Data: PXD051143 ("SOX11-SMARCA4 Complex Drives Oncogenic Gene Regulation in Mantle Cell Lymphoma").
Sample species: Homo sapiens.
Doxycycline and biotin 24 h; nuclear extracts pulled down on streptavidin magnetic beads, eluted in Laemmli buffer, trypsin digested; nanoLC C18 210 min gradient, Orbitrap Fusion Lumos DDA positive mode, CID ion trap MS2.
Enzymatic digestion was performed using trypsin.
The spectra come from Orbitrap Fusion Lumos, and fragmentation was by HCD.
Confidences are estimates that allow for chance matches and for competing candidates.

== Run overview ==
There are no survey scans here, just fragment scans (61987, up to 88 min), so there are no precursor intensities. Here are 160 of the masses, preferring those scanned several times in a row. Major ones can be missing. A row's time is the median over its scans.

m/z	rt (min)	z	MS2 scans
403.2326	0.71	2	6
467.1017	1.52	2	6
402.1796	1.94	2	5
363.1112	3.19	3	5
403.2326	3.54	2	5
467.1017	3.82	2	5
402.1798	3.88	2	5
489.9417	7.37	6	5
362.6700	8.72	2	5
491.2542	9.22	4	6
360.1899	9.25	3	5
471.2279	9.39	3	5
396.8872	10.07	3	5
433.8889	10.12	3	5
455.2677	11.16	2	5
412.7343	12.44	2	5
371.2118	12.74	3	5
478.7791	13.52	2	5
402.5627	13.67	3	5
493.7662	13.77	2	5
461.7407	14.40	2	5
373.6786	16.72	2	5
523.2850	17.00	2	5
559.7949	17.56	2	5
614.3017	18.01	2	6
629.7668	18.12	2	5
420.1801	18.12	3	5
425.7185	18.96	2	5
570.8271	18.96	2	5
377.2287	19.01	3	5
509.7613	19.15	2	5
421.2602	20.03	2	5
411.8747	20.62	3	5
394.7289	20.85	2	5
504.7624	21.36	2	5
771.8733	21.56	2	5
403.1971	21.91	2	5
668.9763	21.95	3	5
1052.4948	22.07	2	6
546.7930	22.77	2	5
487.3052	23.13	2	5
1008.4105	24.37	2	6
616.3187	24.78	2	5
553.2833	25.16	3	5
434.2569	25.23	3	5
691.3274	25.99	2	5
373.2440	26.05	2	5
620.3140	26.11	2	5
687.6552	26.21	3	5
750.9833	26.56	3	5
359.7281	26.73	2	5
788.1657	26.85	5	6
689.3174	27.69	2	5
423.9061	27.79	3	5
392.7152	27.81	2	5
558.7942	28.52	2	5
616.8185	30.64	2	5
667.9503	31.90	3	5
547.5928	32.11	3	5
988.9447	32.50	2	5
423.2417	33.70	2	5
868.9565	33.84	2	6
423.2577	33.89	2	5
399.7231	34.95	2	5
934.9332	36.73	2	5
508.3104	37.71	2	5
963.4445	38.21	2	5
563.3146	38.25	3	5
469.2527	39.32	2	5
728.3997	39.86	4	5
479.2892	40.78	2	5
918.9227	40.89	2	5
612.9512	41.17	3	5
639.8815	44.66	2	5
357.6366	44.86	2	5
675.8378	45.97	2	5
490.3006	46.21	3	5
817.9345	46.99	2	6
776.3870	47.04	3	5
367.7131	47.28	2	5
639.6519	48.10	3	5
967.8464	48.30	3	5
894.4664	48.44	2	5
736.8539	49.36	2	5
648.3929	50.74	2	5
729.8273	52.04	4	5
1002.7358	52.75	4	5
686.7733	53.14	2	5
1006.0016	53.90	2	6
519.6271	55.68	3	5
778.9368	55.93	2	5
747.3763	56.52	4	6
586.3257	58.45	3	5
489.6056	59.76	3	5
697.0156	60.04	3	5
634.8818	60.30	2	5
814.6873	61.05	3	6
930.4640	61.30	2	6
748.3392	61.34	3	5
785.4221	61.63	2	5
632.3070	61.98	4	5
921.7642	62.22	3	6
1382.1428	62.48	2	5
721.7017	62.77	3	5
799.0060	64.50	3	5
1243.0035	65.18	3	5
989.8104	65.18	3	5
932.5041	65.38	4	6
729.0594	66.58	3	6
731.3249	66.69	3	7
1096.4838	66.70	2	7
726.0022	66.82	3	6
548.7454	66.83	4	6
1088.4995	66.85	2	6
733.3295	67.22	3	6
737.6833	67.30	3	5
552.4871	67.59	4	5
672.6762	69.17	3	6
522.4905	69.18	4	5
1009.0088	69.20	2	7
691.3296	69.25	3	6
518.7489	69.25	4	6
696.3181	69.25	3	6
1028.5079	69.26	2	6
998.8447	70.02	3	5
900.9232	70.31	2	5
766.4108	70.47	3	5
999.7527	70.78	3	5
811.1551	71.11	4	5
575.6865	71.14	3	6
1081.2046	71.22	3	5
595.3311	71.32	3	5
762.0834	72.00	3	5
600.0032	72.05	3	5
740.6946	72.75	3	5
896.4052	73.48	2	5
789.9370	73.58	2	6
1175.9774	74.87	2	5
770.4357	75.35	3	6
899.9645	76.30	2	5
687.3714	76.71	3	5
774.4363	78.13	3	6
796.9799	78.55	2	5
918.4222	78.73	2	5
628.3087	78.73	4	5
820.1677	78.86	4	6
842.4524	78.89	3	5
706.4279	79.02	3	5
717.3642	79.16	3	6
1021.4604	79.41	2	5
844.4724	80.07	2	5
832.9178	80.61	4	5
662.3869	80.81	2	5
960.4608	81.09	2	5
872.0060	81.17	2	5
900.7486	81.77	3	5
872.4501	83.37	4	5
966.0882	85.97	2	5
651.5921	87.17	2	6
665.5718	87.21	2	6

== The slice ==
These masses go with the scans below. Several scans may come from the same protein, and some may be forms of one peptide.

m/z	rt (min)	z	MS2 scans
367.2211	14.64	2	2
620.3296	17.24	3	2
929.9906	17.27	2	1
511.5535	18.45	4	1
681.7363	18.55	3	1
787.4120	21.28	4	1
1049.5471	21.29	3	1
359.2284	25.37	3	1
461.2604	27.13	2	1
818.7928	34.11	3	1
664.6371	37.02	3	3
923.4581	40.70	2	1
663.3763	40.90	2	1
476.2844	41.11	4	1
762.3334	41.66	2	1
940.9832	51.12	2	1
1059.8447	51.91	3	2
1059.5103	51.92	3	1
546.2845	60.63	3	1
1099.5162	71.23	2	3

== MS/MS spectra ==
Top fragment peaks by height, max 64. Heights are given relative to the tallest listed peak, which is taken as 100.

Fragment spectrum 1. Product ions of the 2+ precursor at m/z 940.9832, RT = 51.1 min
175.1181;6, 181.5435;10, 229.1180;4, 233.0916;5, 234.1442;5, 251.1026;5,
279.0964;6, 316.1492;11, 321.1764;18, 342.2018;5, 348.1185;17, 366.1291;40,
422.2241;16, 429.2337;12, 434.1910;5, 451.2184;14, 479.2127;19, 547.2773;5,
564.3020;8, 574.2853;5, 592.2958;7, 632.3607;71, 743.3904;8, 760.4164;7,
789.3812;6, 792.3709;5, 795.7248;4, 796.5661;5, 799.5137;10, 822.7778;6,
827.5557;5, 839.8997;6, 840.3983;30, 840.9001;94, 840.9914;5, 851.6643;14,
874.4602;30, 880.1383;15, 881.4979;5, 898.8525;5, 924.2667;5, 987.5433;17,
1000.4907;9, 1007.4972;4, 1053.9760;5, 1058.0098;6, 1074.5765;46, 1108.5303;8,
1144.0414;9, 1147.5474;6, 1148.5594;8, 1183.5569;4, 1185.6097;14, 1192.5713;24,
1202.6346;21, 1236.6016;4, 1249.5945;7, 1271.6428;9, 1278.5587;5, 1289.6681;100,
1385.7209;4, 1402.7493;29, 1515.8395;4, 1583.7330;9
Proposed peptide: YSDLLSQSLNQPLTSSK
ID confidence: 0.99
Other contenders: none
From: Helicase SRCAP (SRCAP, Q6ZRS2)
Assignments:
- 1289.6681: y12
- 632.3607: y6
- 1074.5765: y10
- 366.1291: b3
- 874.4602: y8
- 1402.7493: y13
- 1202.6346: y11
- 479.2127: b4
- 321.1764: y3
- 987.5433: y9
- 348.1185: b3-H2O
- 422.2241: y4
- 1185.6097: y11-NH3
- 451.2184: a4
- 429.2337: int. SDLL
- 316.1492: int. SDL
- 743.3904: y7-NH3
- 564.3020: a5
- 760.4164: y7
- 592.2958: b5
- 1249.5945: b11
- 789.3812: b7-H2O
- 342.2018: int. DLL
- 251.1026: b2
- 233.0916: b2-H2O
- 234.1442: y2
- 574.2853: b5-H2O
- 1007.4972: b9
- 1515.8395: y14
- 1385.7209: y13-NH3
- 229.1180: int. DL

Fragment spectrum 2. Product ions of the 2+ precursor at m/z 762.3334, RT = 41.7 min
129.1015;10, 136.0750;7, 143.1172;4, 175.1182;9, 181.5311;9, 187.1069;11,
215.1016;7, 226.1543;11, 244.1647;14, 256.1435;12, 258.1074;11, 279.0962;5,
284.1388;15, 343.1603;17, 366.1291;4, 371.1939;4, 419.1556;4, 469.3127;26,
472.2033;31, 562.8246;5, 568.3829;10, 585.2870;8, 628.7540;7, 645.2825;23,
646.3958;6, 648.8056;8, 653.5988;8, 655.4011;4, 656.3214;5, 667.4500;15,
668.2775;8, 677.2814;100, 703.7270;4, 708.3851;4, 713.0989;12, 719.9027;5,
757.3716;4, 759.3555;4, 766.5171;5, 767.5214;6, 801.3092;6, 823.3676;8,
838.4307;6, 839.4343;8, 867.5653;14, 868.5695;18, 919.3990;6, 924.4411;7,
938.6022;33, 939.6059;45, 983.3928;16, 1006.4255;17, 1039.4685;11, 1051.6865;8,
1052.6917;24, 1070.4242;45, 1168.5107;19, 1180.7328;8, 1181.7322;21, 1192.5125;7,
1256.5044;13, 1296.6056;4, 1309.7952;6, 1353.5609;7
Proposed peptide: GLPWSC[+57.0215]SADEVM[+15.9949]R
ID confidence: 0.99
Other contenders: none
From: Heterogeneous nuclear ribonucleoprotein H2 (HNRNPH2, P55795)
Assignments:
- 677.2814: y11^2
- 1070.4242: y9
- 645.2825: y11-CH4SO^2
- 1006.4255: y9-CH4SO
- 983.3928: y8
- 1256.5044: y10
- 175.1182: y1
- 823.3676: y7
- 668.2775: y11-H2O^2
- 1192.5125: y10-CH4SO
- 628.7540: y10^2
- 1353.5609: y11
- 919.3990: y8-CH4SO
- 143.1172: a2
Probable second peptide in the scan: DVQEIATVVVPKPK [z=2] - b2 215.1016, y2 244.1647, b3 343.1603, y4 469.3127, b4 472.2033, y5 568.3829, b5 585.2870, b6 656.3214, y6 667.4500, b7 757.3716, y7 766.5171, y8 867.5653, y9 938.6022, y10 1051.6865, y11 1180.7328

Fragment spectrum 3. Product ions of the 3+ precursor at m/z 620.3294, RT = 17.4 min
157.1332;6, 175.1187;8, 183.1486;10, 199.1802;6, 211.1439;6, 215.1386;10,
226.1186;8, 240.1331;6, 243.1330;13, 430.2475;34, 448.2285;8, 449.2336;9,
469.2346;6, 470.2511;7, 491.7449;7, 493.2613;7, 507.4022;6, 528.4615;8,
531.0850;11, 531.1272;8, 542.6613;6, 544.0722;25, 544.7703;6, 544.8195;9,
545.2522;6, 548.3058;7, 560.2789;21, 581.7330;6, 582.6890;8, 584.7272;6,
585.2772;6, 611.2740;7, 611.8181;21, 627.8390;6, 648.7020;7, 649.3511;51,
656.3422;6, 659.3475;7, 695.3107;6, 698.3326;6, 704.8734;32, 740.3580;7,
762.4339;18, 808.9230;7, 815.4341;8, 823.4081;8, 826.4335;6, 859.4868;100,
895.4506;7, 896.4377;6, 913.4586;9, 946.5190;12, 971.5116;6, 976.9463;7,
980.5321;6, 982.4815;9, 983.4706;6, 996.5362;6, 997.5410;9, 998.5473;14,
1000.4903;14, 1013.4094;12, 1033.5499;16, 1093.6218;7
Proposed peptide: LEKPETQSSPITVQSSK
ID confidence: 0.99
Other contenders: none
From: Integrator complex subunit 12 (INTS12, Q96CB8)
Assignments:
- 859.4868: y8
- 649.3511: y6
- 430.2475: y8^2
- 762.4339: y7
- 1033.5499: y10
- 1000.4903: b9
- 243.1330: b2
- 946.5190: y9
- 183.1486: int. PI-CO
- 215.1386: a2
- 982.4815: b9-H2O
- 913.4586: b8
- 449.2336: y4
- 448.2285: b8-H2O^2
- 895.4506: b8-H2O
- 491.7449: b9-H2O^2
- 548.3058: y5
- 808.9230: y15^2
- 826.4335: b7
- 656.3422: b12^2
- 211.1439: int. PI
- 896.4377: b8-NH3
- 983.4706: b9-NH3

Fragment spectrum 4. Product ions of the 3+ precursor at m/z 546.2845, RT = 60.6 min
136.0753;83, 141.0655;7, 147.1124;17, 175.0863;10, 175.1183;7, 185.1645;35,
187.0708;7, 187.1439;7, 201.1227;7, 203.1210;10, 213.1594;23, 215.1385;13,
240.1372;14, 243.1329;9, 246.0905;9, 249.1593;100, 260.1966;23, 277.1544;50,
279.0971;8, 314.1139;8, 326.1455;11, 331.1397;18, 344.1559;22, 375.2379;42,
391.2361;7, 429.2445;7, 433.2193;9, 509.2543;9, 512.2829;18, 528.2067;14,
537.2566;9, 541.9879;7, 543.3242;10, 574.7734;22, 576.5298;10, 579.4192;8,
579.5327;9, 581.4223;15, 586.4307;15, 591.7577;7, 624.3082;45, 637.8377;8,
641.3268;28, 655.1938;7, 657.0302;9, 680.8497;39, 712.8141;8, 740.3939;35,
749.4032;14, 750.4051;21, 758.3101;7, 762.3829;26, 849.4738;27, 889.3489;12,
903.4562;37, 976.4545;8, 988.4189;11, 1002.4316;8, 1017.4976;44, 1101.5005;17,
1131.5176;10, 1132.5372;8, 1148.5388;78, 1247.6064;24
Proposed peptide: IYIVMNYVEHDLK
ID confidence: 0.99
Other contenders: none
From: Cyclin-dependent kinase 11B (CDK11B, P21127) (or a close relative)
Assignments:
- 249.1593: a2
- 136.0753: imm. Y
- 1148.5388: y9
- 277.1544: b2
- 624.3082: y10^2
- 1017.4976: y8
- 680.8497: y11^2
- 903.4562: y7
- 185.1645: int. IV-CO
- 740.3939: y6
- 641.3268: y5
- 762.3829: y12^2
- 1247.6064: y10
- 260.1966: y2
- 213.1594: int. IV
- 574.7734: y9^2
- 512.2829: y4
- 147.1124: y1
- 1131.5176: y9-NH3
- 509.2543: y8^2
- 246.0905: int. MN

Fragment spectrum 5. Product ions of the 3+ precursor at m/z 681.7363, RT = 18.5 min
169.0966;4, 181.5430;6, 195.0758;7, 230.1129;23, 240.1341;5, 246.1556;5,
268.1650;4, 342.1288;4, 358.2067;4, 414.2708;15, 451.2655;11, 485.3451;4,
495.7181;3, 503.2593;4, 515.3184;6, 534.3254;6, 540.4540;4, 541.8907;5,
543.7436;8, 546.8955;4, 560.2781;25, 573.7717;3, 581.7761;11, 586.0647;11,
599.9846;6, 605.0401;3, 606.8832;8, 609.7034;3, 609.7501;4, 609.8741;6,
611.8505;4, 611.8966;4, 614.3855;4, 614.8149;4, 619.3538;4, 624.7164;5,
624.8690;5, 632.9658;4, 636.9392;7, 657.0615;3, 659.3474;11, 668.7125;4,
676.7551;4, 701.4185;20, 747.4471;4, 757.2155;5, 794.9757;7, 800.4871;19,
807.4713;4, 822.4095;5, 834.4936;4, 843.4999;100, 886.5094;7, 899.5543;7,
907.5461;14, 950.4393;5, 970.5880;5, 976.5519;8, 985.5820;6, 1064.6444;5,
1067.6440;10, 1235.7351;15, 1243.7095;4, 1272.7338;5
Proposed peptide: TQKPPQKPAPAVVSVTPAVK
ID confidence: 0.99
Other contenders: none
From: Integrator complex subunit 12 (INTS12, Q96CB8)
Assignments:
- 843.4999: y17^2
- 230.1129: b2
- 701.4185: y7
- 800.4871: y8
- 1235.7351: y13
- 414.2708: y4
- 907.5461: y18^2
- 451.2655: int. QKPP
- 1067.6440: y11
- 976.5519: b9
- 899.5543: y9
- 794.9757: y16^2
- 515.3184: y5
- 534.3254: y11^2
- 240.1341: int. APA
- 970.5880: y10
- 268.1650: int. PAV
- 358.2067: b3
- 834.4936: y17-H2O^2
- 619.3538: int. PPQKPA
- 614.3855: y6
- 1243.7095: b12
- 169.0966: int. PA

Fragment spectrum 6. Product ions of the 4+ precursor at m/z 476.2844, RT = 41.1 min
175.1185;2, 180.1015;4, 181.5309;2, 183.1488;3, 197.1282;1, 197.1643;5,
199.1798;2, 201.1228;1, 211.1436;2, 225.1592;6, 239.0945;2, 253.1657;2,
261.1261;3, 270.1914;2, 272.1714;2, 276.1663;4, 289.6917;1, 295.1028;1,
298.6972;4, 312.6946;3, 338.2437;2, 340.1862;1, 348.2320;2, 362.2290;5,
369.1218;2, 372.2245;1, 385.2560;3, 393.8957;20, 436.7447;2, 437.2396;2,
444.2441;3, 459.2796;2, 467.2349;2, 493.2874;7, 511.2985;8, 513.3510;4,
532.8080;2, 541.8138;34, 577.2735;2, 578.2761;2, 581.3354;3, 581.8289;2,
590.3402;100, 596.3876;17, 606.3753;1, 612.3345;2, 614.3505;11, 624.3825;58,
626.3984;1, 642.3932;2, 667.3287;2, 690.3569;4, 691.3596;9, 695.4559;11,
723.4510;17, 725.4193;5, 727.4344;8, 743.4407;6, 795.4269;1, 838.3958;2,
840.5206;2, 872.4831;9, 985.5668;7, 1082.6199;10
Proposed peptide: LRPGSLVPPLETEKLPR
ID confidence: 0.99
Other contenders: none
From: Helicase SRCAP (SRCAP, Q6ZRS2)
Assignments:
- 590.3402: y10^2
- 624.3825: b6
- 541.8138: y9^2
- 393.8957: y10^3
- 723.4510: b7
- 596.3876: a6
- 695.4559: a7
- 1082.6199: y9
- 872.4831: y7
- 511.2985: b5
- 493.2874: y8^2
- 985.5668: y8
- 743.4407: y6
- 362.2290: b7^2
- 513.3510: y4
- 385.2560: y3
- 581.3354: y10-H2O^2
- 312.6946: b6^2
- 183.1488: int. PL-CO
- 211.1436: int. PL
- 272.1714: y2
- 437.2396: int. PPLE
- 642.3932: y5
- 253.1657: b2-NH3
- 667.3287: int. PPLETE
- 436.7447: y7^2
- 175.1185: y1
- 459.2796: b9^2
- 581.8289: y10-NH3^2
- 532.8080: y9-H2O^2
- 270.1914: b2
- 340.1862: int. PLE
- 201.1228: int. SL
- 197.1282: int. VP
- 372.2245: y6^2
- 606.3753: b6-H2O

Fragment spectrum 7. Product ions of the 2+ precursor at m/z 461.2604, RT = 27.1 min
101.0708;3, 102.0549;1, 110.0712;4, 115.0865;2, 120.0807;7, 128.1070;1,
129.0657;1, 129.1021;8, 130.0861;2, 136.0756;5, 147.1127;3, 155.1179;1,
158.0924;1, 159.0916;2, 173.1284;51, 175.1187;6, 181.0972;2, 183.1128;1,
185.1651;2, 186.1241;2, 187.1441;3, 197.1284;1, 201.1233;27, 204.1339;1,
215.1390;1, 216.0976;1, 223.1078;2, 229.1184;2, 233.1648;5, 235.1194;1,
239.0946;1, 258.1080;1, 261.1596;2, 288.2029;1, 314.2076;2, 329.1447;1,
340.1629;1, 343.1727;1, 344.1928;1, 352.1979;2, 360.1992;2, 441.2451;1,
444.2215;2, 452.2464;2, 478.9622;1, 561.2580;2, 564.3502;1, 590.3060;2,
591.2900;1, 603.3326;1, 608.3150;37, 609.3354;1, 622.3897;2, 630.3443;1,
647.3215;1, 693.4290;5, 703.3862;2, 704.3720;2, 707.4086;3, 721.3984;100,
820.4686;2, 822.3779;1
Proposed peptide: TVLFTNAR
ID confidence: 0.99
Other contenders: none
From: Exosome RNA helicase MTR4 (MTREX, P42285)
Assignments:
- 721.3984: y6
- 173.1284: a2
- 608.3150: y5
- 201.1233: b2
- 120.0807: imm. F
- 175.1187: y1
- 233.1648: int. LF-CO
- 314.2076: b3
- 352.1979: y6-H2O^2
- 704.3720: y6-NH3
- 820.4686: y7
- 360.1992: y3
- 590.3060: y5-H2O
- 703.3862: y6-H2O
- 444.2215: y4-NH3
- 261.1596: int. LF
- 183.1128: b2-H2O
- 158.0924: y1-NH3
- 216.0976: int. TN
- 591.2900: y5-NH3
- 343.1727: y3-NH3

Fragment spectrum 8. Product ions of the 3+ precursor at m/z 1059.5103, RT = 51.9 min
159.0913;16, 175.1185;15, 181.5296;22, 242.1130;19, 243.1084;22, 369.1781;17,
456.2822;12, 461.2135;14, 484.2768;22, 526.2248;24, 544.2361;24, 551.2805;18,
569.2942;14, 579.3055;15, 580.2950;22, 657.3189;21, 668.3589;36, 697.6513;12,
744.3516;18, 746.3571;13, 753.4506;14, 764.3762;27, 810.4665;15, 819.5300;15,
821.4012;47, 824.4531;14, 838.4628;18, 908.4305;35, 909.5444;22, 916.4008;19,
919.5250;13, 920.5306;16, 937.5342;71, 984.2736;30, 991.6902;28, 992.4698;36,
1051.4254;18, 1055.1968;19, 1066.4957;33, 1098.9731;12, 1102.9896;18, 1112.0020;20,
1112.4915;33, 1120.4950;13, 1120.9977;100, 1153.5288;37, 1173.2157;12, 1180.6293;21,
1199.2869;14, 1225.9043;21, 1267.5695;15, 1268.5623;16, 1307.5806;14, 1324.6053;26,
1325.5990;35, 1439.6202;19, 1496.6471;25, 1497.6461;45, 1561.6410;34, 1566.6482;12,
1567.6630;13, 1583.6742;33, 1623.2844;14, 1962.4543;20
Proposed peptide: VGLPSPSSLVPGSSSQLSGN[+0.9840]GNSGTSGPSGSTTSK
ID confidence: 0.70
Other contenders: VGLPSPSSLVPGSSSQLSGNGN[+0.9840]SGTSGPSGSTTSK, probability 0.20
From: Integrator complex subunit 12 (INTS12, Q96CB8)
Assignments (best match):
- 937.5342: b10
- 821.4012: y9
- 1497.6461: y17 isotope
- 1153.5288: y13
- 1325.5990: y15 isotope
- 908.4305: y10
- 1583.6742: y18
- 1066.4957: y12
- 764.3762: y8
- 1324.6053: y15
- 1496.6471: y17
- 544.2361: int. PGSSSQ
- 484.2768: int. PSSLV
- 580.2950: y6
- 1439.6202: y16
- 242.1130: int. PGS
- 838.4628: b9
- 369.1781: int. PSPS
- 1268.5623: y14 isotope
- 810.4665: a9
- 1267.5695: y14
- 569.2942: int. PSPSSL
- 1307.5806: y15-NH3
- 1567.6630: y18-NH3 isotope
- 919.5250: b10-H2O
- 746.3571: y8-H2O
- 1120.4950: y25^2
- 1566.6482: y18-NH3

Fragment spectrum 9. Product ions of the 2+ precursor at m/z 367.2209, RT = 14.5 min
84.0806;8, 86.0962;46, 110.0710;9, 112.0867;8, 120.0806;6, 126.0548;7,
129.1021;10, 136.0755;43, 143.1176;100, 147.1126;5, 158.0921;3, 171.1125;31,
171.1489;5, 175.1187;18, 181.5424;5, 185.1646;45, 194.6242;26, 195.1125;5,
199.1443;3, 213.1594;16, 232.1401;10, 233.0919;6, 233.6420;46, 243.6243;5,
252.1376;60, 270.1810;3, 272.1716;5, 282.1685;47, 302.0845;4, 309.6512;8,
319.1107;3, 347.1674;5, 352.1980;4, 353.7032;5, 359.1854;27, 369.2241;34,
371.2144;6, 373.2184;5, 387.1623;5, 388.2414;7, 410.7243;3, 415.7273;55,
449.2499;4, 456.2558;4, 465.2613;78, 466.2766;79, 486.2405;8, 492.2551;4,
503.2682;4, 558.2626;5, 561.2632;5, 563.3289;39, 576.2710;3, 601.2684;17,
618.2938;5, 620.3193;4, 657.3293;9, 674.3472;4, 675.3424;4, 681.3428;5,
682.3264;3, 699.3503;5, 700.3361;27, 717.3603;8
Proposed peptide: GLPPPPR
ID confidence: 0.99
Other contenders: none
From: Scaffold attachment factor B1 (SAFB, Q15424) (or a close relative)
Assignments:
- 143.1176: a2
- 466.2766: y4
- 282.1685: y5^2
- 86.0962: imm. L/I
- 233.6420: y4^2
- 563.3289: y5
- 369.2241: y3
- 171.1125: b2
- 175.1187: y1
- 112.0867: imm. R-NH3
- 195.1125: int. PP
- 272.1716: y2
- 352.1980: y3-NH3
- 449.2499: y4-NH3
- 158.0921: y1-NH3
Probable second peptide in the scan: AVVIVDDRGR [z=3] - y2 232.1401, b3 270.1810, y3 388.2414, y4 503.2682, y5 618.2938, y6 717.3603

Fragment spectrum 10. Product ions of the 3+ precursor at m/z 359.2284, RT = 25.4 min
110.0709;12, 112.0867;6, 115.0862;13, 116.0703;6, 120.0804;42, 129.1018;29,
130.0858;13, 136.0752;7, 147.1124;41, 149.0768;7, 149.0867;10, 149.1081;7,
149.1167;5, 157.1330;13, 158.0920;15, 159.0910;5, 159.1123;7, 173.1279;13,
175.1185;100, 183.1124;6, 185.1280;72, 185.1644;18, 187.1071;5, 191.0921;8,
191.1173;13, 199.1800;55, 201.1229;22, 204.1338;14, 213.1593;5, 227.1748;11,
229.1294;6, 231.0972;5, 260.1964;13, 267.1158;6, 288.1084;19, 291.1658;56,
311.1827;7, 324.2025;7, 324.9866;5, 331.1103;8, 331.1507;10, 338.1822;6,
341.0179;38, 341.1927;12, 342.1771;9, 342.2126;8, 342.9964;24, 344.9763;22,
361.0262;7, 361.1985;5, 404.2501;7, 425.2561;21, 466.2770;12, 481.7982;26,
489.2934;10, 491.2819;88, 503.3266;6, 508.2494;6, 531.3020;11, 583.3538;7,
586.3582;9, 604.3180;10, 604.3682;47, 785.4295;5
Proposed peptide: no confident match

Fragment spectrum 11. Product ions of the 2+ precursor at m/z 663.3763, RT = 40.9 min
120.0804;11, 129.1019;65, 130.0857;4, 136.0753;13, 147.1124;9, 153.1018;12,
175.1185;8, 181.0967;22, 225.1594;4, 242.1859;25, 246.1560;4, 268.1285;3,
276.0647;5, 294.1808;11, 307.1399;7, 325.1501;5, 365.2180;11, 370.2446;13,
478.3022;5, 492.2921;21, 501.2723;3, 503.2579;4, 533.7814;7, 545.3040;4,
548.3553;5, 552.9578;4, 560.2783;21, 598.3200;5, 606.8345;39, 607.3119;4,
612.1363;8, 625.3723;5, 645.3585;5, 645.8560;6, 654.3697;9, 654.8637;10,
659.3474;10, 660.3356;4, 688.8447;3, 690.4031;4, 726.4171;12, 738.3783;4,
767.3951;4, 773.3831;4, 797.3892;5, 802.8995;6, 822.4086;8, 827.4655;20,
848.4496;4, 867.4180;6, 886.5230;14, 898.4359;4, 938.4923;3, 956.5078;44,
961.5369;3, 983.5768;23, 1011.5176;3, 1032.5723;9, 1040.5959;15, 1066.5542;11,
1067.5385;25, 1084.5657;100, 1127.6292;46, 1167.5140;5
Proposed peptide: LKQETTFLAFK
ID confidence: 0.99
Other contenders: none
From: Integrator complex subunit 12 (INTS12, Q96CB8)
Assignments:
- 1084.5657: y9
- 129.1019: y1-H2O
- 956.5078: y8
- 606.8345: y10^2
- 1067.5385: y9-NH3
- 242.1859: b2
- 827.4655: y7
- 370.2446: b3
- 726.4171: y6
- 120.0804: imm. F
- 294.1808: y2
- 365.2180: y3
- 1066.5542: y9-H2O
- 654.8637: precursor-NH3^2
- 147.1124: y1
- 1032.5723: b9
- 654.3697: precursor-H2O^2
- 533.7814: y9-H2O^2
- 625.3723: y5
- 478.3022: y4
- 598.3200: y10-NH3^2
- 225.1594: b2-NH3
- 848.4496: b7
- 130.0857: y1-NH3
- 961.5369: b8
- 938.4923: y8-H2O

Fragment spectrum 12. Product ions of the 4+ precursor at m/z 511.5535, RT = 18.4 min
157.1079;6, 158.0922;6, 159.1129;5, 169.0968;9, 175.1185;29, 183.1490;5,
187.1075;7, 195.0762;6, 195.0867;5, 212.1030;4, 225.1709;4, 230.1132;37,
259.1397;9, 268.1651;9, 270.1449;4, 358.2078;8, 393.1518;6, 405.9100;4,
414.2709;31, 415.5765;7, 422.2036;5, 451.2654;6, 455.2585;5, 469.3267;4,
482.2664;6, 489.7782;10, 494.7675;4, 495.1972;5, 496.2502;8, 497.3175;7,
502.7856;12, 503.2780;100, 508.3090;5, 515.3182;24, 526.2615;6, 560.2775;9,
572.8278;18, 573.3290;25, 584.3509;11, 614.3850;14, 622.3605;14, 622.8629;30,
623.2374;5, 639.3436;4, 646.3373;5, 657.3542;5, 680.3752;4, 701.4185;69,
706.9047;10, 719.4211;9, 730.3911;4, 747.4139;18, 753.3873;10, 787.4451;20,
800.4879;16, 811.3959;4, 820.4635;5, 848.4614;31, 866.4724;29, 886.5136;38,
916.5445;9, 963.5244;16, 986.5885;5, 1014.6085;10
Same neutral mass as scan 5, at another charge and at about the same time. The peaks in common include that scan's b2, b3, y4, y5, y6, y7 and y8.
Proposed peptide: TQKPPQKPAPAVVSVTPAVK
ID confidence: 0.99
Other contenders: none
From: Integrator complex subunit 12 (INTS12, Q96CB8)
Assignments:
- 701.4185: y7
- 230.1132: b2
- 414.2709: y4
- 515.3182: y5
- 572.8278: b11^2
- 800.4879: y8
- 614.3850: y6
- 622.3605: b12^2
- 706.9047: b14-NH3^2
- 268.1651: int. PAV
- 358.2078: b3
- 451.2654: int. QKPP
- 159.1129: y3^2
- 455.2585: b4
- 212.1030: b2-H2O
- 680.3752: b6
- 270.1449: int. TPA
Probable second peptide in the scan: RLNISYTR [z=2] - y1 175.1185, b4 497.3175, y4 526.2615, b5 584.3509, y5 639.3436, b6 747.4139, y6 753.3873, b7 848.4614, y7 866.4724

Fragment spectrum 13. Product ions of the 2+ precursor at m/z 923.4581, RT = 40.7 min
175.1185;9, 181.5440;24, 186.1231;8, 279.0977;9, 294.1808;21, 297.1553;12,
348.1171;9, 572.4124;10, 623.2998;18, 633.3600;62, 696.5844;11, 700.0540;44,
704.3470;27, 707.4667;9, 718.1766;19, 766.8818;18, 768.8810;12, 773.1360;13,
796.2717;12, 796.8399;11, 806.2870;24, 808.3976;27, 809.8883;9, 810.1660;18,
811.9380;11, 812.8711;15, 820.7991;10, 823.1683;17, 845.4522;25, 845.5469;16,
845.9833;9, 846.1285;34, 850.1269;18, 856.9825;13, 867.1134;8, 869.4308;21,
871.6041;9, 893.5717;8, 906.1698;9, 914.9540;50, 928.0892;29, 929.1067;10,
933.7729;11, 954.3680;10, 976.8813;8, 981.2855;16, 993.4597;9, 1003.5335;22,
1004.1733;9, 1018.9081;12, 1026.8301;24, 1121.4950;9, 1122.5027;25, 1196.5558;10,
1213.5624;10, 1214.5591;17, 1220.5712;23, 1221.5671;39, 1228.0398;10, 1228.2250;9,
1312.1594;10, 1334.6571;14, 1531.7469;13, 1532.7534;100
Proposed peptide: EGKPTIVEEDDPELFK
ID confidence: 0.90
Other contenders: none
From: DnaJ homolog subfamily C member 8 (DNAJC8, O75937)
Assignments:
- 633.3600: y5
- 914.9540: precursor-NH3^2
- 1220.5712: y10
- 294.1808: y2
- 1531.7469: y13
- 297.1553: b3-H2O
- 1213.5624: b11
- 1121.4950: y9

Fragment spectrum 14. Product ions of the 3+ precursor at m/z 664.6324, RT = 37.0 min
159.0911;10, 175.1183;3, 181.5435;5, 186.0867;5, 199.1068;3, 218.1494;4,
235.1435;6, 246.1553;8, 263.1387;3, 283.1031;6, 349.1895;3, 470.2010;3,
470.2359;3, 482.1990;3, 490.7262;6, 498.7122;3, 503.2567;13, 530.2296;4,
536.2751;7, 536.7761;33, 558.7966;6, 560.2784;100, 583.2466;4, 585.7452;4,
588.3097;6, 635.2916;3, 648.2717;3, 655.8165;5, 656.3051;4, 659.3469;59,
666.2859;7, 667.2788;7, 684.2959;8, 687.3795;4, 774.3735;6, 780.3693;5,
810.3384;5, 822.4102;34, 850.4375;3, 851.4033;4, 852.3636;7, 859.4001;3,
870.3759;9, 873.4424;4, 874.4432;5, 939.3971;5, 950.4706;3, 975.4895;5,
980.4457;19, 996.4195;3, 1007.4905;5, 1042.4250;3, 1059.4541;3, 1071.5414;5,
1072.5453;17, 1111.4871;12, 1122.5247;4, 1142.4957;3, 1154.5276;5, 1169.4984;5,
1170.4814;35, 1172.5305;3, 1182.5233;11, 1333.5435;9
Proposed peptide: no peptide assigned

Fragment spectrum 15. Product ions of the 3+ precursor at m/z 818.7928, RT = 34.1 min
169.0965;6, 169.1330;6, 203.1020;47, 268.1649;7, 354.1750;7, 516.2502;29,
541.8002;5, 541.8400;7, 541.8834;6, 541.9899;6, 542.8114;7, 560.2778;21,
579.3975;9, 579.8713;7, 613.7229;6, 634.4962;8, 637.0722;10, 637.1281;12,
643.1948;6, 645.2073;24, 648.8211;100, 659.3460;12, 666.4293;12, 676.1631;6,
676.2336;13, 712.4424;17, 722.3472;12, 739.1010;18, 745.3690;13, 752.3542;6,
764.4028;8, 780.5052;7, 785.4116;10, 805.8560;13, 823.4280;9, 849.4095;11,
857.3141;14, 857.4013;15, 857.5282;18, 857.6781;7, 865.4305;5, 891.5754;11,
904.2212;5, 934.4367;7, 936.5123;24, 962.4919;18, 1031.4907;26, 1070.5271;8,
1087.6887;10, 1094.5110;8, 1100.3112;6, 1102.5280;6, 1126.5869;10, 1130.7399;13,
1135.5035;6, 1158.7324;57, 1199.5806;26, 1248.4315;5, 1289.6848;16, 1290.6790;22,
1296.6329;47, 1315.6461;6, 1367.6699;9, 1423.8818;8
Proposed peptide: RIPVLSPKPVAPPAPPSSSQLC[+57.0215]R
ID confidence: 0.90
Other contenders: none
From: a variant or close relative of Zinc finger CCCH domain-containing protein 14 (ZC3H14, Q6PJT7)
Assignments:
- 648.8211: y12^2
- 1158.7324: b11
- 1296.6329: y12
- 516.2502: y9^2
- 1031.4907: y9
- 1199.5806: y11
- 712.4424: b14^2
- 1130.7399: a11
- 666.4293: b6
- 891.5754: b8
- 1087.6887: b10
- 1367.6699: y13
- 579.3975: b5
- 1423.8818: b14
- 268.1649: int. PVA
- 934.4367: y8
- 579.8713: b11^2
- 1102.5280: y10
- 169.0965: int. AP

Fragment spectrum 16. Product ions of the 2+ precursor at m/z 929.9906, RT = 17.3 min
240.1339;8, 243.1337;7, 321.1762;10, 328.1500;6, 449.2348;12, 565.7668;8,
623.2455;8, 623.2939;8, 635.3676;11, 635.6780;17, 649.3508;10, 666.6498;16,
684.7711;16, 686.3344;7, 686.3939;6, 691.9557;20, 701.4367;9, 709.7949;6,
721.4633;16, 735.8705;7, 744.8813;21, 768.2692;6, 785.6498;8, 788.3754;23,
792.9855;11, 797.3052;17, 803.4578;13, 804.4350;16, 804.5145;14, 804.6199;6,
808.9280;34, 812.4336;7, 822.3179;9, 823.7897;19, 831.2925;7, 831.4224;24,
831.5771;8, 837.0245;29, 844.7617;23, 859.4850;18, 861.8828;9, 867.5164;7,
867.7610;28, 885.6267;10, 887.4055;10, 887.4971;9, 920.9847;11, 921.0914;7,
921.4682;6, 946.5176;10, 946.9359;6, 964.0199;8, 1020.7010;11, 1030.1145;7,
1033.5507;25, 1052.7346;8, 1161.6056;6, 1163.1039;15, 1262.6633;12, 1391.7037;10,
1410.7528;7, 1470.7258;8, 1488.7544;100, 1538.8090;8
The same neutral mass as scan 3, in a different charge state and at about the same time. Shared peaks include that scan's b2, y4, y6, y8, y9, y10 and y15^2.
Proposed peptide: LEKPETQSSPITVQSSK
ID confidence: 0.99
Other contenders: none
From: Integrator complex subunit 12 (INTS12, Q96CB8)
Assignments:
- 1488.7544: y14
- 808.9280: y15^2
- 1033.5507: y10
- 744.8813: y14^2
- 859.4850: y8
- 449.2348: y4
- 1262.6633: y12
- 920.9847: precursor-H2O^2
- 1391.7037: y13
- 946.5176: y9
- 321.1762: y3
- 649.3508: y6
- 1470.7258: y14-H2O
- 1538.8090: b14
- 1410.7528: b13
- 243.1337: b2
- 735.8705: y14-H2O^2
- 1161.6056: y11
- 328.1500: int. PET
- 921.4682: precursor-NH3^2

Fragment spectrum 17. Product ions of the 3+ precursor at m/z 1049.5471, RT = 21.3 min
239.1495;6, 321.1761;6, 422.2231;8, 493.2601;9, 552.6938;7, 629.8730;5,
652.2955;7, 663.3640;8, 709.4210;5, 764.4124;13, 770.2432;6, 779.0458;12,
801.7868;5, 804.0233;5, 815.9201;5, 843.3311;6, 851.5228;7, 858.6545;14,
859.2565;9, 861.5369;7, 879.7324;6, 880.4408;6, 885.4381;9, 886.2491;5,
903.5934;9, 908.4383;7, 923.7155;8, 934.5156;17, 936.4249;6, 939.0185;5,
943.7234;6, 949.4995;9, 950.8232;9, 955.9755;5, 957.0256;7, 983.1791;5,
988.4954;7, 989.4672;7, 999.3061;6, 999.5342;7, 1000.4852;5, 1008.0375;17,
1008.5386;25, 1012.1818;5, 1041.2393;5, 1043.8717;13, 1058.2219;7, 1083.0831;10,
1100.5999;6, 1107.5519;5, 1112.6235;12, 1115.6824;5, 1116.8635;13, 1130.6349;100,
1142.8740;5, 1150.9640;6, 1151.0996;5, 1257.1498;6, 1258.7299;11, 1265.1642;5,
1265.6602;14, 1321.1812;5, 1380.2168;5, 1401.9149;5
Proposed peptide: LSSTTQNNTGKPATSSANQKPVGLTGLATSSK
ID confidence: 0.90
Other contenders: none
From: Integrator complex subunit 12 (INTS12, Q96CB8)
Assignments:
- 1130.6349: y12
- 1008.5386: y21^2 isotope
- 1008.0375: y21^2
- 934.5156: y10
- 1265.6602: y26^2 isotope
- 764.4124: y8
- 1043.8717: precursor-NH3^3
- 1112.6235: y12-H2O
- 1258.7299: y13
- 493.2601: y5
- 663.3640: y7
- 422.2231: y4
- 999.5342: y21-NH3^2
- 321.1761: y3
- 1100.5999: y23^2
- 1000.4852: b20-NH3^2
- 629.8730: y13^2
- 1265.1642: y26^2

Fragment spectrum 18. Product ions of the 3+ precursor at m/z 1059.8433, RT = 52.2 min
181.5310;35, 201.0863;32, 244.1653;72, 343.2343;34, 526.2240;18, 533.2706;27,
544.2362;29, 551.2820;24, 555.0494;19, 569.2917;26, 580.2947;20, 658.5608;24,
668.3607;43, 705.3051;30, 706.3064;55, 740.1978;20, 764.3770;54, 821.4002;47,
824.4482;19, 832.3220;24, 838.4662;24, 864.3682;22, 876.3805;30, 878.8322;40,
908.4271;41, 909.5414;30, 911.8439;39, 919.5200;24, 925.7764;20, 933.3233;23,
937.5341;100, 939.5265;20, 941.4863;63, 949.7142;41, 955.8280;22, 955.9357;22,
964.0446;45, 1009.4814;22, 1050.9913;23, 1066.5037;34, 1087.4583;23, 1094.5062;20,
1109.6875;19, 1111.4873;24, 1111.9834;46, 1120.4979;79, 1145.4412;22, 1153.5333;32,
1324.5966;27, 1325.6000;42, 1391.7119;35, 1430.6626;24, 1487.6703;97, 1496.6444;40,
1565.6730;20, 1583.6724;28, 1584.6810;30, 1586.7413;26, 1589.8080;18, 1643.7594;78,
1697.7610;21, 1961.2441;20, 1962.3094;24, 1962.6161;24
Proposed peptide: VGLPSPSSLVPGSSSQLSGN[+0.9840]GNSGTSGPSGSTTSK via the M+1 peak
ID confidence: 0.85
Other contenders: VGLPSPSSLVPGSSSQLSGNGN[+0.9840]SGTSGPSGSTTSK via the M+1 peak, probability 0.05
From: Integrator complex subunit 12 (INTS12, Q96CB8)
Assignments (best match):
- 937.5341: b10
- 1120.4979: y25^2
- 764.3770: y8
- 821.4002: y9
- 1111.9834: y25-NH3^2
- 1325.6000: y15 isotope
- 908.4271: y10
- 1496.6444: y17
- 1066.5037: y12
- 1153.5333: y13
- 1584.6810: y18 isotope
- 909.5414: a10
- 544.2362: int. PGSSSQ
- 1583.6724: y18
- 1324.5966: y15
- 569.2917: int. PSPSSL
- 838.4662: b9
- 1111.4873: y25-H2O^2
- 919.5200: b10-H2O
- 1009.4814: y11
- 580.2947: y6
- 1565.6730: y18-H2O

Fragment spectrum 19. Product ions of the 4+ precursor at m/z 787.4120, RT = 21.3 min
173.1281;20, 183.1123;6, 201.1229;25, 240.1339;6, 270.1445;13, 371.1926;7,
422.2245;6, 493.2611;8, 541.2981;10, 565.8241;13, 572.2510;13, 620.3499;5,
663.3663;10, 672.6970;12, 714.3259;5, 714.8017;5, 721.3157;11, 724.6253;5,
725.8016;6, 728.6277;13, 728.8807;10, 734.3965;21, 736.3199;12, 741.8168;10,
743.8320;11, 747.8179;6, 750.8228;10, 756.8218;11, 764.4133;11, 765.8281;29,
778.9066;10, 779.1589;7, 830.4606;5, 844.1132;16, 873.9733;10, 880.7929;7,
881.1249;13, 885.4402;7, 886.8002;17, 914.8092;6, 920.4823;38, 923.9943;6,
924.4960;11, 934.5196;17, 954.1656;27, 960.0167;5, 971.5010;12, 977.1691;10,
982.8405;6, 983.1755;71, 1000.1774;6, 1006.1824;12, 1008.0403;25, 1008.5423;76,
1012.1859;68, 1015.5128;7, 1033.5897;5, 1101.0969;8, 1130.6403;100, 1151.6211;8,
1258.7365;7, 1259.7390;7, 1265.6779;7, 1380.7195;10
The same neutral mass as scan 17, at another charge and at about the same time. Shared peaks include scan 17's y4, y5, y7, y8, y10, y12, y13 and y21^2.
Proposed peptide: LSSTTQNNTGKPATSSANQKPVGLTGLATSSK
ID confidence: 0.90
Other contenders: none
From: Integrator complex subunit 12 (INTS12, Q96CB8)
Assignments:
- 1130.6403: y12
- 201.1229: b2
- 1008.0403: y21^2
- 173.1281: a2
- 934.5196: y10
- 565.8241: y12^2
- 270.1445: b3-H2O
- 924.4960: y19^2 isotope
- 764.4133: y8
- 663.3663: y7
- 493.2611: y5
- 1259.7390: y13 isotope
- 1258.7365: y13
- 371.1926: b4-H2O
- 422.2245: y4
- 183.1123: b2-H2O
- 923.9943: y19^2
- 982.8405: y30^3
- 1033.5897: y11

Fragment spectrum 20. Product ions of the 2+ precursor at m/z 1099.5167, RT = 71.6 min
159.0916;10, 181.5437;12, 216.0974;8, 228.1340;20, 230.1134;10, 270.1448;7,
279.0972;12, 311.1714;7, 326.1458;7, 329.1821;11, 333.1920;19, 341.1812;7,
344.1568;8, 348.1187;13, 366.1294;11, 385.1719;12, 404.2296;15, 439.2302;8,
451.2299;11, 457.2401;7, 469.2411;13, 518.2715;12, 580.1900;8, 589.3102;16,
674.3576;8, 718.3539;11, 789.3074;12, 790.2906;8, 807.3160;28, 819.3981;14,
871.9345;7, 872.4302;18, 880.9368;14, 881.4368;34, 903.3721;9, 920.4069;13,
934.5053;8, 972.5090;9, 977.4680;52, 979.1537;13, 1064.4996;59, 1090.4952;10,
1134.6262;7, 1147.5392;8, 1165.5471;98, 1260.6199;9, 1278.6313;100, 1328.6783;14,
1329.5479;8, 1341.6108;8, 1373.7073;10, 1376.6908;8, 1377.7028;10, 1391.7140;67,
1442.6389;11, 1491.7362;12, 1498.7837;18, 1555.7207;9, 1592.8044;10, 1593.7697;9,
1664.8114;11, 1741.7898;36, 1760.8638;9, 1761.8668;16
Proposed peptide: SQDQM[+15.9949]TEDLSLFLGNNTIR
ID confidence: 0.40
Other contenders: anything else, probability 0.60
From: Zinc finger CCCH domain-containing protein 14 (ZC3H14, Q6PJT7), if the peptide is right
Assignments:
- 674.3576: y6
- 934.5053: y8
- 216.0974: b2
- 1134.6262: y10

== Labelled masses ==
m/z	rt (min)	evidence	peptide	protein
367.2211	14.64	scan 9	GLPPPPR	SAFB (or a close relative)
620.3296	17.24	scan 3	LEKPETQSSPITVQSSK	INTS12
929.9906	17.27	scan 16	LEKPETQSSPITVQSSK	INTS12
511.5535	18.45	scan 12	TQKPPQKPAPAVVSVTPAVK	INTS12
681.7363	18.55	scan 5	TQKPPQKPAPAVVSVTPAVK	INTS12
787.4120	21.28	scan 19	LSSTTQNNTGKPATSSANQKPVGLTGLATSSK	INTS12
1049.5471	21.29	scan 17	LSSTTQNNTGKPATSSANQKPVGLTGLATSSK	INTS12
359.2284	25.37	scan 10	unlabelled	-
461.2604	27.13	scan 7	TVLFTNAR	MTREX
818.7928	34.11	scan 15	RIPVLSPKPVAPPAPPSSSQLC[+57.0215]R	a variant or close relative of ZC3H14
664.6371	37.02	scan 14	unlabelled	-
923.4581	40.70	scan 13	EGKPTIVEEDDPELFK	DNAJC8
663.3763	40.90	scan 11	LKQETTFLAFK	INTS12
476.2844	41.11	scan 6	LRPGSLVPPLETEKLPR	SRCAP
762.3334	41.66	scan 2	GLPWSC[+57.0215]SADEVM[+15.9949]R	HNRNPH2
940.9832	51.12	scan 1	YSDLLSQSLNQPLTSSK	SRCAP
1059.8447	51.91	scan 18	VGLPSPSSLVPGSSSQLSGN[+0.9840]GNSGTSGPSGSTTSK via the M+1 peak	INTS12
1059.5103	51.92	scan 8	VGLPSPSSLVPGSSSQLSGN[+0.9840]GNSGTSGPSGSTTSK (site uncertain)	INTS12
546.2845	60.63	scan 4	IYIVMNYVEHDLK	CDK11B (or a close relative)
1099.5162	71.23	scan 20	SQDQM[+15.9949]TEDLSLFLGNNTIR (only a guess)	ZC3H14, if the peptide is right

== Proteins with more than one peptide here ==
- Scans 1 and 6: 2 peptides of Helicase SRCAP (SRCAP, Q6ZRS2). These scans cover residues 243-259 and 3122-3138 of its 3230 residues.
- Scans 3, 5, 8, 11, 12, 16, 17, 18 and 19: 5 peptides of Integrator complex subunit 12 (INTS12, Q96CB8). These scans cover residues 120-136, 223-242, 253-263, 310-341 and 385-419 of its 462 residues.